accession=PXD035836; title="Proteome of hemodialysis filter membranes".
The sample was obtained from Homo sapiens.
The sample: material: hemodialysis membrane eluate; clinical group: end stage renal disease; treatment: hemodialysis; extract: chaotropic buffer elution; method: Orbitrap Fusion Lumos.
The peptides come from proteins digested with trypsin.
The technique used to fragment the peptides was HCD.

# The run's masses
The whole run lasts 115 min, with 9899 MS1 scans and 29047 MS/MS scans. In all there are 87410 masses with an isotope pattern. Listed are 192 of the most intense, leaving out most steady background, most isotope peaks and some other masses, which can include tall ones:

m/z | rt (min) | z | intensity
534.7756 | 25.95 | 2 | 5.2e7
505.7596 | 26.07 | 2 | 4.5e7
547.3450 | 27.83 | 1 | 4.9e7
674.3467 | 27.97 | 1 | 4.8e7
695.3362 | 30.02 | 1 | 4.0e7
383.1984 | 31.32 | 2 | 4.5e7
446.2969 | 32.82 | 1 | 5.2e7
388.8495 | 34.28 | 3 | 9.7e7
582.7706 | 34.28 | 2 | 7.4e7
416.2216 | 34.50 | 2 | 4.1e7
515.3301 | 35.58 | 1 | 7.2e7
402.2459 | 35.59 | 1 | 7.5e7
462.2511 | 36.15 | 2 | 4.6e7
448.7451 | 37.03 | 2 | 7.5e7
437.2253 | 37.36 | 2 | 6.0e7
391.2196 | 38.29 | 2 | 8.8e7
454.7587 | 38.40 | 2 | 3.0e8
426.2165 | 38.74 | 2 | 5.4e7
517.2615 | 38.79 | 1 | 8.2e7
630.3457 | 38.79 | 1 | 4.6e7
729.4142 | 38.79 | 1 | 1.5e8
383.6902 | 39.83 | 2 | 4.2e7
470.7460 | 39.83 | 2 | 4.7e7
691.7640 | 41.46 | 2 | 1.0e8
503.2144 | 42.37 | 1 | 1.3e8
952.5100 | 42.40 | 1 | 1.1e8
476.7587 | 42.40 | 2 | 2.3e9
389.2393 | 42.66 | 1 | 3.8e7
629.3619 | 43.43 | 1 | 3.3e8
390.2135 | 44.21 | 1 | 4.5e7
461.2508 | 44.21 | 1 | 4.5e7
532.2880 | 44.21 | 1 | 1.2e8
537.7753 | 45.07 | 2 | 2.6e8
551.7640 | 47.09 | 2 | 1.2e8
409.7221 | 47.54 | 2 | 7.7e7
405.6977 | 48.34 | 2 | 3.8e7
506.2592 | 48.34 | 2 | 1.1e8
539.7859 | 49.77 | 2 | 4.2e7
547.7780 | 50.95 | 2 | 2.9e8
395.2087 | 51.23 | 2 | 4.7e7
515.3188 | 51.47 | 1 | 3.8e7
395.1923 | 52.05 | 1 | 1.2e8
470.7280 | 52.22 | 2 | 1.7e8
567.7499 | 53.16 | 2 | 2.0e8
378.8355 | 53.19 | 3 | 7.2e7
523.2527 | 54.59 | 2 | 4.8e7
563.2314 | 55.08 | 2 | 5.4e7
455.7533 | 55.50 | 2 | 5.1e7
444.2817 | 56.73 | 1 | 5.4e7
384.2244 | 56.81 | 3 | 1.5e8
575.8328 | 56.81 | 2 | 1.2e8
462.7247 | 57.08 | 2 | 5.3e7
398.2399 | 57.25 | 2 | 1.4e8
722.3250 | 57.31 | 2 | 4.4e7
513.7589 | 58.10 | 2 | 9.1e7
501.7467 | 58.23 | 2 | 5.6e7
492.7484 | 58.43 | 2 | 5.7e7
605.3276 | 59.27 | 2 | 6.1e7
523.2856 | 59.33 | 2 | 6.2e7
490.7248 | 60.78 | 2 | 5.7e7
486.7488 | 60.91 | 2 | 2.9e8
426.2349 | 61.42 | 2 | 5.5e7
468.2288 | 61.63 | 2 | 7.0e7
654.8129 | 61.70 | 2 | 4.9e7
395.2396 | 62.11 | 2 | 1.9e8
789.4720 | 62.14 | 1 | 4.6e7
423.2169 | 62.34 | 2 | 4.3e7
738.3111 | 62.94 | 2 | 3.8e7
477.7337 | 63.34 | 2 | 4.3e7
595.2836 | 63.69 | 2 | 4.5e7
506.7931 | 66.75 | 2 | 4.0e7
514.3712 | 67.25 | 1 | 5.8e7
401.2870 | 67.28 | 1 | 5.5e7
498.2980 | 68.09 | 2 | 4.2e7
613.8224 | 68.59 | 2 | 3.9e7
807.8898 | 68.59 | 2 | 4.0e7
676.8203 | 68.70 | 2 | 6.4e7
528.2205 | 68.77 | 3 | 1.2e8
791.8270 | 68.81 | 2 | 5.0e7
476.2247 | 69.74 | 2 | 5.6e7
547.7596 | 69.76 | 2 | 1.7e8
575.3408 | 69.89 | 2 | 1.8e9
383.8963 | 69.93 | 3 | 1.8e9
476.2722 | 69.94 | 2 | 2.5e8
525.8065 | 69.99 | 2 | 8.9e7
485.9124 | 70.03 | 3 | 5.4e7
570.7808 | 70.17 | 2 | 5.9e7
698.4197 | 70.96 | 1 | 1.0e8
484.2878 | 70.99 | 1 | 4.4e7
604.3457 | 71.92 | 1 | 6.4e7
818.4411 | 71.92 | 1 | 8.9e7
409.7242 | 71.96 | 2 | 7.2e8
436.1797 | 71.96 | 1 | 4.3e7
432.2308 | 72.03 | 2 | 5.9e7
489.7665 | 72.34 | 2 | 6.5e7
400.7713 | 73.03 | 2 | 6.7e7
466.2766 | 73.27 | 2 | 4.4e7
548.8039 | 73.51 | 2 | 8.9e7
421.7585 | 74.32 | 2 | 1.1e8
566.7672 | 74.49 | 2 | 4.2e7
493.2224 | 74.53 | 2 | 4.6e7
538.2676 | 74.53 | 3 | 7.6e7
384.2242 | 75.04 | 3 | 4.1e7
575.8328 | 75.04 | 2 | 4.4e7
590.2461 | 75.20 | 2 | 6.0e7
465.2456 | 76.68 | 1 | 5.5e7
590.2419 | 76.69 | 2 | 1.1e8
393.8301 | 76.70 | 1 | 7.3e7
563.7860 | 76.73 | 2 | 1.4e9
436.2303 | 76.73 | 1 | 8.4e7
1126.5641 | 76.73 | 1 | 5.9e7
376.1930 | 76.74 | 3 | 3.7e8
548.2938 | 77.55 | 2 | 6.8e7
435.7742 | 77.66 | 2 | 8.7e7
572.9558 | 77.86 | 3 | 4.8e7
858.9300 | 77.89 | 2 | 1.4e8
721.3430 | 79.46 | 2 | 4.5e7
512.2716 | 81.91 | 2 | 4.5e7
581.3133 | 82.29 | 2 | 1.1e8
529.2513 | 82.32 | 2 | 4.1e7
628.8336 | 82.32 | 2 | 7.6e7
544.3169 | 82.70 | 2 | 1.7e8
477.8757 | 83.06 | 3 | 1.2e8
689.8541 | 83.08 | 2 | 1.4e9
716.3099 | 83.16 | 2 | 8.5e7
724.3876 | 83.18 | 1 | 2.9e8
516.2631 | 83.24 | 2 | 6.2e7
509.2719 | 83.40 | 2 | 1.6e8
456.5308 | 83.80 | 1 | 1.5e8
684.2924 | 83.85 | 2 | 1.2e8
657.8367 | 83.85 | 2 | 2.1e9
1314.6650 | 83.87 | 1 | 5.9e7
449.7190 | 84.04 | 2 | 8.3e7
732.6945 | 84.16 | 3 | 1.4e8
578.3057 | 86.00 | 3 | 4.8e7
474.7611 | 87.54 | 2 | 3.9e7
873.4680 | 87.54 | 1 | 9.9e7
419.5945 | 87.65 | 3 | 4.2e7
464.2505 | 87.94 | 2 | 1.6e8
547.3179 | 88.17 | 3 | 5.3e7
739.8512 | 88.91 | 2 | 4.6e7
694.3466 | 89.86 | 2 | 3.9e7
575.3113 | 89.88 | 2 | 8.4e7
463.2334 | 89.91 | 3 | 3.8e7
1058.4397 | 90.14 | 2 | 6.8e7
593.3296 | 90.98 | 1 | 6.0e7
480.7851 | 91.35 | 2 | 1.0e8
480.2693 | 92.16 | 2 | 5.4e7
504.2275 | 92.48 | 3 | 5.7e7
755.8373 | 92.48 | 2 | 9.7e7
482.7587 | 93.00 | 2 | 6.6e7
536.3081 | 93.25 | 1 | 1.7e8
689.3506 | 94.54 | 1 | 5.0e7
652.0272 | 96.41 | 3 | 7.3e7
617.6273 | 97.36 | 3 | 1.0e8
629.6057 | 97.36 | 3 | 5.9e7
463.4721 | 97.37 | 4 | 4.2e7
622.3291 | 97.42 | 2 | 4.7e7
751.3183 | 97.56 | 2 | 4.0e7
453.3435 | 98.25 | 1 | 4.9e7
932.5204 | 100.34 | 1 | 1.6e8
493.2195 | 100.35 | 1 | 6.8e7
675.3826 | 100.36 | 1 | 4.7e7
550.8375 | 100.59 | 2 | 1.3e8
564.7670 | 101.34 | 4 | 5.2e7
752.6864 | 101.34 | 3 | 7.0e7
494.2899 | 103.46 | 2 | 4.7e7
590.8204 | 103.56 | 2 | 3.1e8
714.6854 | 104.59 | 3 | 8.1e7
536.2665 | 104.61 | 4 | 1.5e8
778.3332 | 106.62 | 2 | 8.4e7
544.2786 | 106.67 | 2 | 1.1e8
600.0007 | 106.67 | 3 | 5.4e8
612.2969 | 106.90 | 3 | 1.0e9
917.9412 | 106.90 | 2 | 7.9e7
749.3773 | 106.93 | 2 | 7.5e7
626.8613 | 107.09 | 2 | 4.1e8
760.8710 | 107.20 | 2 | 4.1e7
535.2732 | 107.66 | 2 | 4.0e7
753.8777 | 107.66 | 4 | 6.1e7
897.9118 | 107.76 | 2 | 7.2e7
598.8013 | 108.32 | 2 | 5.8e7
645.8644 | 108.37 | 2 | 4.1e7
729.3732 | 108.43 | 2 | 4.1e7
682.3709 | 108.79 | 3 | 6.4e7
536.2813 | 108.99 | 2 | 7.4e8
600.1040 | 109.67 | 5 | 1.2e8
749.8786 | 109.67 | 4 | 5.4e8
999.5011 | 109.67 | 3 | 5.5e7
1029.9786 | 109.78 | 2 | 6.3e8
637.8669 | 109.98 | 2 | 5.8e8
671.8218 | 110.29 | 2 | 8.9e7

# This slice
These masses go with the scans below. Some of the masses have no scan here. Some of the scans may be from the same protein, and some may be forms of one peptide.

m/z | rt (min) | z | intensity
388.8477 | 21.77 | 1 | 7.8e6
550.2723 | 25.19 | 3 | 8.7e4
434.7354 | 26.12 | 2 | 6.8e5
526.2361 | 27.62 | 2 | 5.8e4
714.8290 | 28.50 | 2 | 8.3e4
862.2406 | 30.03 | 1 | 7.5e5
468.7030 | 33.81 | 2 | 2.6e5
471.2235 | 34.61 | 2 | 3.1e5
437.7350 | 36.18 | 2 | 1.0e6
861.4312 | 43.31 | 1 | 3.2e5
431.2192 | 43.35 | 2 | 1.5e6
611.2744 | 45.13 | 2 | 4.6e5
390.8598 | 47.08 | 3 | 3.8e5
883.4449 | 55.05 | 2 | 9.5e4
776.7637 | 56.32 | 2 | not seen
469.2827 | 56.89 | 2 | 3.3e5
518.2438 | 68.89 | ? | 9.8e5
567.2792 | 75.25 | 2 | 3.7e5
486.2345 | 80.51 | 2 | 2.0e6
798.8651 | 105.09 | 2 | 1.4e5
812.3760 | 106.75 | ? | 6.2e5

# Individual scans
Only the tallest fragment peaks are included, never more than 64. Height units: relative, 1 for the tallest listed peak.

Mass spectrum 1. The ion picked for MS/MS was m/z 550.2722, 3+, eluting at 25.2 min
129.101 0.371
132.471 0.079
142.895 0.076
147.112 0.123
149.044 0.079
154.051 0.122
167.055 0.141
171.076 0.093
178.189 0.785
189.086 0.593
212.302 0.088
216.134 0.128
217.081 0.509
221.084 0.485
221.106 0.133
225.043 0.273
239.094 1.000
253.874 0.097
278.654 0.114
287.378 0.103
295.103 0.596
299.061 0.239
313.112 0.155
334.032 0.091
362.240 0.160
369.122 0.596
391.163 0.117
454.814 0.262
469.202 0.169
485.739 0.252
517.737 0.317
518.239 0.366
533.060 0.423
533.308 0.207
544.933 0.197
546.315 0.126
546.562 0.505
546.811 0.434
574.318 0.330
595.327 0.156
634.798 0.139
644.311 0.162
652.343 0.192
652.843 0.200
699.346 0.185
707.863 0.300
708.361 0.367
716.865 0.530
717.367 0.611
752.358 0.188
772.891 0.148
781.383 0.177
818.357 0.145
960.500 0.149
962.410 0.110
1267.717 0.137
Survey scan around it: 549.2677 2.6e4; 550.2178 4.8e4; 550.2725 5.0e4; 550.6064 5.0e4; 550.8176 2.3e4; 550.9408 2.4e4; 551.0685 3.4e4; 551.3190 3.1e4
Call: SEENTKEEKPDSKK
Certainty: confident, 99%
Peaks accounted for: 717.367: y12++ M+1; 189.086: a2+; 716.865: y12++; 217.081: b2+; 129.101: y1-H2O+; 708.361: y12-NH3++; 574.318: y5+; 707.863: y12-H2O++; 652.843: y11++ M+1; 652.343: y11++; 781.383: y13++; 362.240: y3+; 595.327: y10++; 960.500: y8+; 818.357: b7+; 147.112: y1+; 278.654: y5-H2O++

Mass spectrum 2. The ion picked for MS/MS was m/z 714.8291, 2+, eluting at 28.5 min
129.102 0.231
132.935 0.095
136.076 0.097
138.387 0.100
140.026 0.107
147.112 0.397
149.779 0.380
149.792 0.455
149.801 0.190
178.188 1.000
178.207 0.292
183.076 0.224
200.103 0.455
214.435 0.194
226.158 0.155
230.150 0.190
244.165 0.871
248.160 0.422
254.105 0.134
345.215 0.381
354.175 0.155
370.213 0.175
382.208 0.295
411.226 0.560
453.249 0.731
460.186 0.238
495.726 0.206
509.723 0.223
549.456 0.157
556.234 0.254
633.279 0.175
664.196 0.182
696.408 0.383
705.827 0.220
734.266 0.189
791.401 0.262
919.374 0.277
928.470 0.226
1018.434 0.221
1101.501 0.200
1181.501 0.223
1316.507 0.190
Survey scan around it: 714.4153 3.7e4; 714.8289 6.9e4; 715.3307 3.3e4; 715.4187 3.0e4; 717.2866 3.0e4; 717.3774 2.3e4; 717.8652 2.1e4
Call: AQEGDHGSHVYTK
Certainty: confident, 99%
Peaks accounted for: 411.226: y3+; 200.103: b2+; 248.160: y2+; 147.112: y1+; 919.374: b9+; 791.401: y7+; 460.186: b9++; 129.102: y1-H2O+; 928.470: y8+; 183.076: b2-NH3+; 509.723: b10++; 1181.501: b11+; 1018.434: b10+; 705.827: precursor-H2O++; 230.150: y2-H2O+; 136.076: Y immonium

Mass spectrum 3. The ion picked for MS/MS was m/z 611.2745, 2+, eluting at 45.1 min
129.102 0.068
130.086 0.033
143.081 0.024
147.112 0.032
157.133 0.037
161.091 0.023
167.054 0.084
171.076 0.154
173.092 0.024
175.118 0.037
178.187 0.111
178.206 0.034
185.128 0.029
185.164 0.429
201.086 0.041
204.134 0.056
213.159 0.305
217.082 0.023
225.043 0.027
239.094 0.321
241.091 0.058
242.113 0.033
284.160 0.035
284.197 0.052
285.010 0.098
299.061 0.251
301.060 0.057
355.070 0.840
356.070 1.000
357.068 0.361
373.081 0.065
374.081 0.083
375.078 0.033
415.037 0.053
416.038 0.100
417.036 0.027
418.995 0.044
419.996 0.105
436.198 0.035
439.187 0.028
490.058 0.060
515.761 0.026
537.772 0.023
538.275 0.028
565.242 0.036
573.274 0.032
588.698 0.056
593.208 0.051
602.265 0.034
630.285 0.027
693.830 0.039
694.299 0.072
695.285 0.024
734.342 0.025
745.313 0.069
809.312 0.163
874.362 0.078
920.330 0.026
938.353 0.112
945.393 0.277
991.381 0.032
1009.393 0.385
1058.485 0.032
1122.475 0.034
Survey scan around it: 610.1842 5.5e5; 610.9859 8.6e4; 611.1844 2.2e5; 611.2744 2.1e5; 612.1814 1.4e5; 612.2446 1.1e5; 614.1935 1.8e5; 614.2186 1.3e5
Call: VLAEDEEM[+15.9949]NR
Certainty: confident, 99%
Peaks accounted for: 185.164: a2+; 1009.393: y8+; 213.159: b2+; 945.393: y8-CH4SO+; 809.312: y6+; 938.353: y7+; 745.313: y6-CH4SO+; 284.197: b3+; 175.118: y1+; 565.242: y4+; 436.198: y3+; 1122.475: y9+; 602.265: precursor-H2O++; 991.381: y8-H2O+; 630.285: y5-CH4SO+

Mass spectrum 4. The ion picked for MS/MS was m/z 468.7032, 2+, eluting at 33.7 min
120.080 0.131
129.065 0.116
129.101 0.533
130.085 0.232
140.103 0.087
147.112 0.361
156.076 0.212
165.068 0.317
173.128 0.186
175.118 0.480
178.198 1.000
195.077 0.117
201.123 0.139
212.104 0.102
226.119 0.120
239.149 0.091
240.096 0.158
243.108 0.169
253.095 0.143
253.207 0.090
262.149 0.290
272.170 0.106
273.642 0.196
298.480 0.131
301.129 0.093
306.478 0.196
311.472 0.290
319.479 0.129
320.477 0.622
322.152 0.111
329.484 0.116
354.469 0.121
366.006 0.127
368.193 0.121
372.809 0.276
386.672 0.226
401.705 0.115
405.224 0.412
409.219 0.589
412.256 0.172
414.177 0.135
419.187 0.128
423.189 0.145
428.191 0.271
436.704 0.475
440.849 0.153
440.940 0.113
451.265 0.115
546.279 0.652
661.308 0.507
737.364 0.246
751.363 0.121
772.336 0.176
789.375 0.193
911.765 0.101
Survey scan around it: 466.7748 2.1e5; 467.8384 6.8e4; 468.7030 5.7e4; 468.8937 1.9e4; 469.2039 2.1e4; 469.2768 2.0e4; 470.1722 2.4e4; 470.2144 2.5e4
Call: M[+15.9949]QDHFSR
Certainty: confident, 99%
Peaks accounted for: 546.279: y4+; 409.219: y3+; 661.308: y5+; 175.118: y1+; 436.704: precursor-CH4SO++; 262.149: y2+; 386.672: y6-NH3++; 273.642: y4++; 789.375: y6+; 772.336: y6-NH3+; 120.080: F immonium; 322.152: y5-H2O++; 212.104: b2-CH4SO+

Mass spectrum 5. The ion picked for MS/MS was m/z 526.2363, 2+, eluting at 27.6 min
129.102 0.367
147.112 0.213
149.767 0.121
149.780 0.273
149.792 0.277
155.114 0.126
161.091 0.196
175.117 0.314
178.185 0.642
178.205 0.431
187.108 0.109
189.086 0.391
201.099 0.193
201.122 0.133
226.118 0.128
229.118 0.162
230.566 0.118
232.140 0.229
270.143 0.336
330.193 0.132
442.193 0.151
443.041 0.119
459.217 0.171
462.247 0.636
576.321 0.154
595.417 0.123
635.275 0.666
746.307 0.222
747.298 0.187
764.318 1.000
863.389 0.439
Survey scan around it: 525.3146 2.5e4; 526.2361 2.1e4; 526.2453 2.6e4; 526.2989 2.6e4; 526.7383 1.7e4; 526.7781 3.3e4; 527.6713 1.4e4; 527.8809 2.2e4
Call: STVASM[+15.9949]M[+15.9949]HR
Certainty: tentative, 60%
Other contenders: another sequence or form (tentative, 40%)
Peaks accounted for: 764.318: y6+; 863.389: y7+; 189.086: b2+; 270.143: b3-H2O+; 175.117: y1+; 746.307: y6-H2O+; 161.091: a2+; 747.298: y6-NH3+; 459.217: y3+; 442.193: y3-NH3+

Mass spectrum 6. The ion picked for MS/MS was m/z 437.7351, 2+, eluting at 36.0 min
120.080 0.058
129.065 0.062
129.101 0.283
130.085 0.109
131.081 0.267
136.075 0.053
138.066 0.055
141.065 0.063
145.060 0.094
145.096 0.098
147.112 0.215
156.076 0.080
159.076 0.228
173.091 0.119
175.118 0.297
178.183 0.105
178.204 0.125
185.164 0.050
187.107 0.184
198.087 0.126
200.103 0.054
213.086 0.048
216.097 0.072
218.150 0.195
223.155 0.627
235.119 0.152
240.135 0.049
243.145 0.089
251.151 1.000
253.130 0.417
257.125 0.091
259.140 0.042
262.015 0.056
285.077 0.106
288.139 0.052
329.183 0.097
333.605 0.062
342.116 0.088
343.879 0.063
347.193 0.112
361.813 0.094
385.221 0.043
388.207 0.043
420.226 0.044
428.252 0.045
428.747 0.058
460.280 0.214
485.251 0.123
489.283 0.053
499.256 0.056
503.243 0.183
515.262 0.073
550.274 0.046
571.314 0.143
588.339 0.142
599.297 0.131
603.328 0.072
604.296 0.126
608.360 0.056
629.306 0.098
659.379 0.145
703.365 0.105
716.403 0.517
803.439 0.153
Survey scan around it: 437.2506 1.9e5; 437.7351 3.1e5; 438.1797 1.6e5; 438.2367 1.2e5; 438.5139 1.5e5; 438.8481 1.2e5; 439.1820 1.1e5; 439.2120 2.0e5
Call: ASGAQLEAK
Certainty: confident, 99%
Peaks accounted for: 716.403: y7+; 129.101: y1-H2O+; 131.081: a2+; 159.076: b2+; 147.112: y1+; 460.280: y4+; 218.150: y2+; 803.439: y8+; 659.379: y6+; 571.314: y5-NH3+; 588.339: y5+; 198.087: b3-H2O+; 347.193: y3+; 130.085: y1-NH3+; 329.183: y3-H2O+; 257.125: int GAQ; 216.097: b3+; 141.065: b2-H2O+

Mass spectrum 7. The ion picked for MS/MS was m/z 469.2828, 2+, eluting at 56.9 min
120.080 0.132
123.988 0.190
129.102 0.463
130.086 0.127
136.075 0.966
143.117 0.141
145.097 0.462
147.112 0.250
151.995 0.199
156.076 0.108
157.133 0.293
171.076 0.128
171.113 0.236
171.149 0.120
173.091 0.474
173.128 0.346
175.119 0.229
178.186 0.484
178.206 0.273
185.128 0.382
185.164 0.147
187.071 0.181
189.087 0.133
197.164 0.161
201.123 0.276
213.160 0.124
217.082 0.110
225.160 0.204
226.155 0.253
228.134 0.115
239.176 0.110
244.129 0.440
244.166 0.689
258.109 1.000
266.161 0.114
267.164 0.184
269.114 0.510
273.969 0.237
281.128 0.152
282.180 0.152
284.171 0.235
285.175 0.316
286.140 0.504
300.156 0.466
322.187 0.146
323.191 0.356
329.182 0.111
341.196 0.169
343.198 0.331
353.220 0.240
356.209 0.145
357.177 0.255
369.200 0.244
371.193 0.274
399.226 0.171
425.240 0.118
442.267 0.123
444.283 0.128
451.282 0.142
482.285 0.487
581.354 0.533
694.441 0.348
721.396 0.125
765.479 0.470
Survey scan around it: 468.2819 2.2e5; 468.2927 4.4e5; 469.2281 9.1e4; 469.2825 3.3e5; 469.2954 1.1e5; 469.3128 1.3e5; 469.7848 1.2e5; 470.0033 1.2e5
Call: TAALVLHGR
Certainty: confident, 99%
Peaks accounted for: 581.354: y5+; 482.285: y4+; 173.091: b2+; 765.479: y7+; 145.097: a2+; 244.129: b3+; 694.441: y6+; 369.200: y3+; 175.119: y1+

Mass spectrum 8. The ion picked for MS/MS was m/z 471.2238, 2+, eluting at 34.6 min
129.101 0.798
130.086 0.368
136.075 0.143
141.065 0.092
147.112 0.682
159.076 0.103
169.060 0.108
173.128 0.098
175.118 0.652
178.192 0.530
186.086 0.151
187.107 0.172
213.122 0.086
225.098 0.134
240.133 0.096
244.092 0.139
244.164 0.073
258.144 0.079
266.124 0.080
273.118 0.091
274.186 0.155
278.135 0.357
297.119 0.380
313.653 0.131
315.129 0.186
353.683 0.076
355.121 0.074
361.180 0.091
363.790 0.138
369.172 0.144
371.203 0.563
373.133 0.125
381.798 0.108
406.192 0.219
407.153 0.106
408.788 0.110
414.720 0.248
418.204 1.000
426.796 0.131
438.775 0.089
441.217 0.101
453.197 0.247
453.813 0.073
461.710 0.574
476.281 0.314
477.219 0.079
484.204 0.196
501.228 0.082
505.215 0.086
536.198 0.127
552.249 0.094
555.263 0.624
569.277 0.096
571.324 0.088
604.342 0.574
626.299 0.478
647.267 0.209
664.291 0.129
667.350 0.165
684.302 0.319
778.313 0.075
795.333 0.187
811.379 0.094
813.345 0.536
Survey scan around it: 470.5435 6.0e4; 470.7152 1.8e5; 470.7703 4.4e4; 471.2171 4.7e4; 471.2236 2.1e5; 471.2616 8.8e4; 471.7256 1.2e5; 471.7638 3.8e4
Call: KEDQYMK
Certainty: confident, 99%
Peaks accounted for: 129.101: y1-H2O+; 147.112: y1+; 813.345: y6+; 130.086: y1-NH3+; 684.302: y5+; 647.267: b5-NH3+; 484.204: b4-NH3+; 795.333: b6+; 136.075: Y immonium; 664.291: b5+; 536.198: int EDQY; 373.133: int EDQ; 407.153: int DQY; 441.217: y3+; 569.277: y4+; 240.133: b2-H2O+; 552.249: y4-NH3+; 501.228: b4+; 258.144: b2+; 778.313: b6-NH3+

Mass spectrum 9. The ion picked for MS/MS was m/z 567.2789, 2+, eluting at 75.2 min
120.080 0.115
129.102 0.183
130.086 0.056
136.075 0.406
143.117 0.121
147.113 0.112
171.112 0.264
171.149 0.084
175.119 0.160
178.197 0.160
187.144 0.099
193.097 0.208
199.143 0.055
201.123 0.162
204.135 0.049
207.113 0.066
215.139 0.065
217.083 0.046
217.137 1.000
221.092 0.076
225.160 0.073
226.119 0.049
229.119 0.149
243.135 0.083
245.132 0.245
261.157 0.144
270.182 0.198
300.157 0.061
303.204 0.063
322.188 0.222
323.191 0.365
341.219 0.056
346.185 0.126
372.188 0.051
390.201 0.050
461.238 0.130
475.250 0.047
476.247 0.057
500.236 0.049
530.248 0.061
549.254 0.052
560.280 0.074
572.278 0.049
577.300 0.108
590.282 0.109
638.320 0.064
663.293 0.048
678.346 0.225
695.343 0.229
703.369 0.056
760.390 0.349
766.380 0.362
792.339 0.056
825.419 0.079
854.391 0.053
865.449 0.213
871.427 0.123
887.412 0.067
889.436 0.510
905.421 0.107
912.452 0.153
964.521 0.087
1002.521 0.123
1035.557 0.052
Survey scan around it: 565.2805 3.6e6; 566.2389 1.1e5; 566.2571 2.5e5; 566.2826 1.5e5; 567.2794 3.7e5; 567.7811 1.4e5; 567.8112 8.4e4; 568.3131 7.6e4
Call: MLEGLEAENK
Certainty: confident, 99%
Peaks accounted for: 217.137: a2+; 889.436: y8+; 760.390: y7+; 245.132: b2+; 129.102: y1-H2O+; 261.157: y2+; 461.238: y4+; 346.185: a3+; 871.427: y8-H2O+; 1002.521: y9+; 147.113: y1+; 590.282: y5+; 300.157: int LEG; 703.369: y6+; 130.086: y1-NH3+; 372.188: y3-H2O+; 390.201: y3+; 572.278: y5-H2O+

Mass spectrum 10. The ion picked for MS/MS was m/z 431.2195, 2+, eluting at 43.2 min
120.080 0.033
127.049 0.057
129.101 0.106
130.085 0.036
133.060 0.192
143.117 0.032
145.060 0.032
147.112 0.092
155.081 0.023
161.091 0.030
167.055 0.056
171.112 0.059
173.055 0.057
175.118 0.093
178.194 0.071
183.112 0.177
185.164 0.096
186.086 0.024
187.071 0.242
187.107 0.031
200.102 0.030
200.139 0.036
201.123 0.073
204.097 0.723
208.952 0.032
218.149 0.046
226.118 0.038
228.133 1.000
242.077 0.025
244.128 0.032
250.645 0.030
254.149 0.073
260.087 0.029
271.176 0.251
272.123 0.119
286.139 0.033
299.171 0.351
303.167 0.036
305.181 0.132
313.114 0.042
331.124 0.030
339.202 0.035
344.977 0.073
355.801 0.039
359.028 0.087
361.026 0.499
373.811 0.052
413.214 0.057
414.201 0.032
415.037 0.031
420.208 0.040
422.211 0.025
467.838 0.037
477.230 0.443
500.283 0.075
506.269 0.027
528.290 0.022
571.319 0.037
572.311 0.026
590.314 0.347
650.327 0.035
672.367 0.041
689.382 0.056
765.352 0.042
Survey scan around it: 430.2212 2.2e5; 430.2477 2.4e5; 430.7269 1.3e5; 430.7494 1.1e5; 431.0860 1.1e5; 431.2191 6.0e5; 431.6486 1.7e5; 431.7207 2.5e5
Call: GDVIGDSAK
Certainty: confident, 99%
Peaks accounted for: 477.230: y5+; 590.314: y6+; 305.181: y3+; 272.123: b3+; 129.101: y1-H2O+; 147.112: y1+; 201.123: y2-NH3+; 173.055: b2+; 689.382: y7+; 218.149: y2+; 420.208: y4+; 200.139: y2-H2O+; 130.085: y1-NH3+; 286.139: int IGD; 145.060: a2+; 244.128: a3+; 331.124: int GDSA; 260.087: int GDS; 422.211: precursor-H2O++; 242.077: int GDS-H2O

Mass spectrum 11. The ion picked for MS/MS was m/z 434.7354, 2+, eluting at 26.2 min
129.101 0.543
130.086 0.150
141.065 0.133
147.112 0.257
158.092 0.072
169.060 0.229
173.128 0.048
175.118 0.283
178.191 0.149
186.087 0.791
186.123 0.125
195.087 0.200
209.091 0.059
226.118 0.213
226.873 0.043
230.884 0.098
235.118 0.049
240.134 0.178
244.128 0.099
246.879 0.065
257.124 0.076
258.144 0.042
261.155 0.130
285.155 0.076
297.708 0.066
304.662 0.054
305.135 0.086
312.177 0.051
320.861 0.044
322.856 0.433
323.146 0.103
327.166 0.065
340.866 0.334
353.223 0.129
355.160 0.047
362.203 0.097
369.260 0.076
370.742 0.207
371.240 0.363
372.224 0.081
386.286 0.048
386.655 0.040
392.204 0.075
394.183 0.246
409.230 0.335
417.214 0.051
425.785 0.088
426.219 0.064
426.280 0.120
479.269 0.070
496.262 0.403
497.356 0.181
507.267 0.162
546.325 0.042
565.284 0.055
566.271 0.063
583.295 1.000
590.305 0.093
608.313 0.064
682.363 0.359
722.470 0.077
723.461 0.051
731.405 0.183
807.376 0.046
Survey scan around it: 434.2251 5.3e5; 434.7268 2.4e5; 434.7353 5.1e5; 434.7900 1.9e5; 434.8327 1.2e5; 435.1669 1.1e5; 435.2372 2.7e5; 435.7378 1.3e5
Call: no confident match
Several fragments fit a peptide of similar m/z: ANVSSPHR/2 at m/z 434.23, with 175.118: y1+; 186.087: b2+; 285.155: b3+; 312.177: y2+; 409.230: y3+; 496.262: y4+; 583.295: y5+; 682.363: y6+

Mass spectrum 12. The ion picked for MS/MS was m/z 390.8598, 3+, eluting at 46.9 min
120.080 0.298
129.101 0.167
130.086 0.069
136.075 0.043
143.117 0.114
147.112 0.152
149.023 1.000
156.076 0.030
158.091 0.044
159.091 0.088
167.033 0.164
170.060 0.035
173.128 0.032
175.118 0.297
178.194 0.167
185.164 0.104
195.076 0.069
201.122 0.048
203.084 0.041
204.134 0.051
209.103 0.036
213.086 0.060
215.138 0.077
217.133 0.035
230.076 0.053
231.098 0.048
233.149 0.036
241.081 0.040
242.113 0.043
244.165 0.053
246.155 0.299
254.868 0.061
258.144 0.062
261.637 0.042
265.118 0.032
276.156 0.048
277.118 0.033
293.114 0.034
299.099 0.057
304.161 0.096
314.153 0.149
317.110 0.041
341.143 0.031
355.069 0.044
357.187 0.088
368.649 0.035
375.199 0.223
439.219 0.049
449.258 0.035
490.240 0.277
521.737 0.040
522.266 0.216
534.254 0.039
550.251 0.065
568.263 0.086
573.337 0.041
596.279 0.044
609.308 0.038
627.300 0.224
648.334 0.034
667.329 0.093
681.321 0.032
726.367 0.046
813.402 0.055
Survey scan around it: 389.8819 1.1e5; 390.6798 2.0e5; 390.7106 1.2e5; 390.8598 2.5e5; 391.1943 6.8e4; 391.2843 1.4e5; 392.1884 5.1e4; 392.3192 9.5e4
Call: KDNSVHWER
Certainty: confident, 99%
Peaks accounted for: 175.118: y1+; 490.240: y3+; 627.300: y4+; 314.153: y4++; 304.161: y2+; 159.091: W immonium; 299.099: int DNS-H2O; 813.402: y6+; 726.367: y5+; 158.091: y1-NH3+; 317.110: int DNS; 521.737: y8++; 341.143: b3-NH3+

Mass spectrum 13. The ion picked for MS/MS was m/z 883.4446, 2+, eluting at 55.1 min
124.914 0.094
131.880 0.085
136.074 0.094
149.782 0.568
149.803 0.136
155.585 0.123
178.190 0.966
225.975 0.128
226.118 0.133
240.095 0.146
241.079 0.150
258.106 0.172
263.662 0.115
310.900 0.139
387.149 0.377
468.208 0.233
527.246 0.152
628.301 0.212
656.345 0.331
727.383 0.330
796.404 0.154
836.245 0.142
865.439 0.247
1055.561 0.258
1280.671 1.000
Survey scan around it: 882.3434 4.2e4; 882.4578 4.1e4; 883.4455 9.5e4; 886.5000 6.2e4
Call: QEEVPQQTVAPQQQR
Certainty: fairly confident, 90%
Peaks accounted for: 1280.671: y11+; 387.149: b3+; 656.345: y5+; 727.383: y6+; 1055.561: y9+; 468.208: b4-H2O+; 258.106: b2+; 241.079: b2-NH3+; 240.095: b2-H2O+; 226.118: int PQ

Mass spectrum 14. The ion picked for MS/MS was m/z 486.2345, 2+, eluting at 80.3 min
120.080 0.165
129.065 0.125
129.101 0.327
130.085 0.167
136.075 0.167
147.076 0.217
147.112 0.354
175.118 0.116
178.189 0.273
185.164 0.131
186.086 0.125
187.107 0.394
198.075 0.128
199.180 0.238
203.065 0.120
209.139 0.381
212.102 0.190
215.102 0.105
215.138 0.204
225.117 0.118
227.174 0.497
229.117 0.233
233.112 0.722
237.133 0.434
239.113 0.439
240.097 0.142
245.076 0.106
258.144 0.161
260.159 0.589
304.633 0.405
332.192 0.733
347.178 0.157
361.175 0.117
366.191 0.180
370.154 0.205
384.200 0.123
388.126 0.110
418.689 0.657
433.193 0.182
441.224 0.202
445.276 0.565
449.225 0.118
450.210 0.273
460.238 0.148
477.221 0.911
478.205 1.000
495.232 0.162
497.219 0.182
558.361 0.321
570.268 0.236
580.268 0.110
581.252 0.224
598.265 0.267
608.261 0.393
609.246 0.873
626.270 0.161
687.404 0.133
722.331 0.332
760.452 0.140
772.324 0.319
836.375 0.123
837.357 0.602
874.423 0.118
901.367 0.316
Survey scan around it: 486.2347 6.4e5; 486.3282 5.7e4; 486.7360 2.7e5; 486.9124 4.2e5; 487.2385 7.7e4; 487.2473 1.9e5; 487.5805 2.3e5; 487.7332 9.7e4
Call: QQTHMLDV
Certainty: leaning, 70%
Other contenders: another sequence or form (doubtful, 30%)
Peaks accounted for: 478.205: b4-NH3+; 477.221: precursor-H2O++; 609.246: b5-NH3+; 233.112: y2+; 418.689: b7-H2O++; 837.357: b7-NH3+; 239.113: b2-H2O+; 304.633: b5-H2O++; 608.261: b5-H2O+; 722.331: b6-NH3+; 370.154: int THM; 497.219: int HMLD; 495.232: b4+; 626.270: b5+; 240.097: b2-NH3+; 836.375: b7-H2O+; 361.175: b6-H2O++; 215.102: y2-H2O+

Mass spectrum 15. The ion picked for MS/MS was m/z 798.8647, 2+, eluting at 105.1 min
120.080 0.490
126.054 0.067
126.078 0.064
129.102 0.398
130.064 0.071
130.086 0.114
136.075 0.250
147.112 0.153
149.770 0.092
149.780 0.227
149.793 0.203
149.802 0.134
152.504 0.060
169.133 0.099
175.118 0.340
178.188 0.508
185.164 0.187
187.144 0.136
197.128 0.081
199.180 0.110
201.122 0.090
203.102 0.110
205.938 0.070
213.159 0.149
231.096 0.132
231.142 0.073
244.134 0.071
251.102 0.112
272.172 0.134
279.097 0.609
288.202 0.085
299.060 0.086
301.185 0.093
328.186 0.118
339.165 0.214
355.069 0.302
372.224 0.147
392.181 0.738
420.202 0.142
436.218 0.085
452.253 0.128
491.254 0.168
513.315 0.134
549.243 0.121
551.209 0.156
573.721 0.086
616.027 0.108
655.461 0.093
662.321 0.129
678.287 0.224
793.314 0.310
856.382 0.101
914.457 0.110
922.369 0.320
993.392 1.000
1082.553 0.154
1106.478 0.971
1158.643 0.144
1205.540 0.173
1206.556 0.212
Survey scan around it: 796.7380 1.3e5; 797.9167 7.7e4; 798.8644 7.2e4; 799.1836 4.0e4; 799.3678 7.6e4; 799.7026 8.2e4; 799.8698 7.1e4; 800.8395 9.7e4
Call: YDLVLAEDEEMNR
Certainty: confident, 99%
Peaks accounted for: 993.392: y8+; 1106.478: y9+; 392.181: b3+; 279.097: b2+; 175.118: y1+; 793.314: y6+; 136.075: Y immonium; 678.287: y5+; 185.164: int LV-CO; 1205.540: y10+; 491.254: b4+; 213.159: int LV; 420.202: y3+; 549.243: y4+; 328.186: int DLV; 251.102: a2+

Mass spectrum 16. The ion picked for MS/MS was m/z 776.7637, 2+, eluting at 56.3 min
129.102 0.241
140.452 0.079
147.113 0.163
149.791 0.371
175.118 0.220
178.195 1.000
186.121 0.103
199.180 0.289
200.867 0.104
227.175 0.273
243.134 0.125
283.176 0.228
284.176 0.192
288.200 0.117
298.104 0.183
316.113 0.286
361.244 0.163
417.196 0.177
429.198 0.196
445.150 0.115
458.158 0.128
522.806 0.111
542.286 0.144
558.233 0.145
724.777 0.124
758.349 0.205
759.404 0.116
Call: no peptide assigned

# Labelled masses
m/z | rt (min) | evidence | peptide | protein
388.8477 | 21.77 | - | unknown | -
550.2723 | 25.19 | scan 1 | SEENTKEEKPDSKK | ST13 (or a close relative)
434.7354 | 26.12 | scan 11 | unknown | -
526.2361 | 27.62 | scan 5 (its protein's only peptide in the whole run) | STVASM[+15.9949]M[+15.9949]HR (uncertain) | CAMK2D (or a close relative), if the peptide is right (rests on one peptide)
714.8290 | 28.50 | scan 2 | AQEGDHGSHVYTK | A2M
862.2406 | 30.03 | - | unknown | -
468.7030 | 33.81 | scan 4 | M[+15.9949]QDHFSR | CLU
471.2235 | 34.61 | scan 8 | KEDQYMK | BLVRA
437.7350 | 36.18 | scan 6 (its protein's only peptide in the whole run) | ASGAQLEAK | TMEM109 (rests on one peptide)
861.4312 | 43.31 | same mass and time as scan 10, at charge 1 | GDVIGDSAK | A2M
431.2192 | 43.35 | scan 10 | GDVIGDSAK | A2M
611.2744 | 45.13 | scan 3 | VLAEDEEM[+15.9949]NR | GNAI2 (or a close relative)
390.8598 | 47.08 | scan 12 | KDNSVHWER | A2M
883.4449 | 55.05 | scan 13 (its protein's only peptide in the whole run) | QEEVPQQTVAPQQQR | TNFRSF10C (rests on one peptide)
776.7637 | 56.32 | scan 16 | unknown | -
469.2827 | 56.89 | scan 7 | TAALVLHGR | FAM114A2
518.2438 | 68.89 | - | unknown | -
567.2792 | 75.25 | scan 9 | MLEGLEAENK | PTPRC
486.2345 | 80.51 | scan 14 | QQTHMLDV (uncertain) | CLU, if the peptide is right
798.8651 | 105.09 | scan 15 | YDLVLAEDEEMNR | GNAI2 (or a close relative)
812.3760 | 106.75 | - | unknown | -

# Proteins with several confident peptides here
- Scans 2, 10 and 12: 3 peptides of Alpha-2-macroglobulin (A2M, P01023). These scans cover residues 549-557, 1135-1147 and 1177-1185 of its 1474 residues.
- Scans 3 and 15: 2 peptides of Guanine nucleotide-binding protein G(i) subunit alpha-2 (GNAI2, P04899). These scans cover residues 231-243 of its 355 residues. Each could also come from a close relative.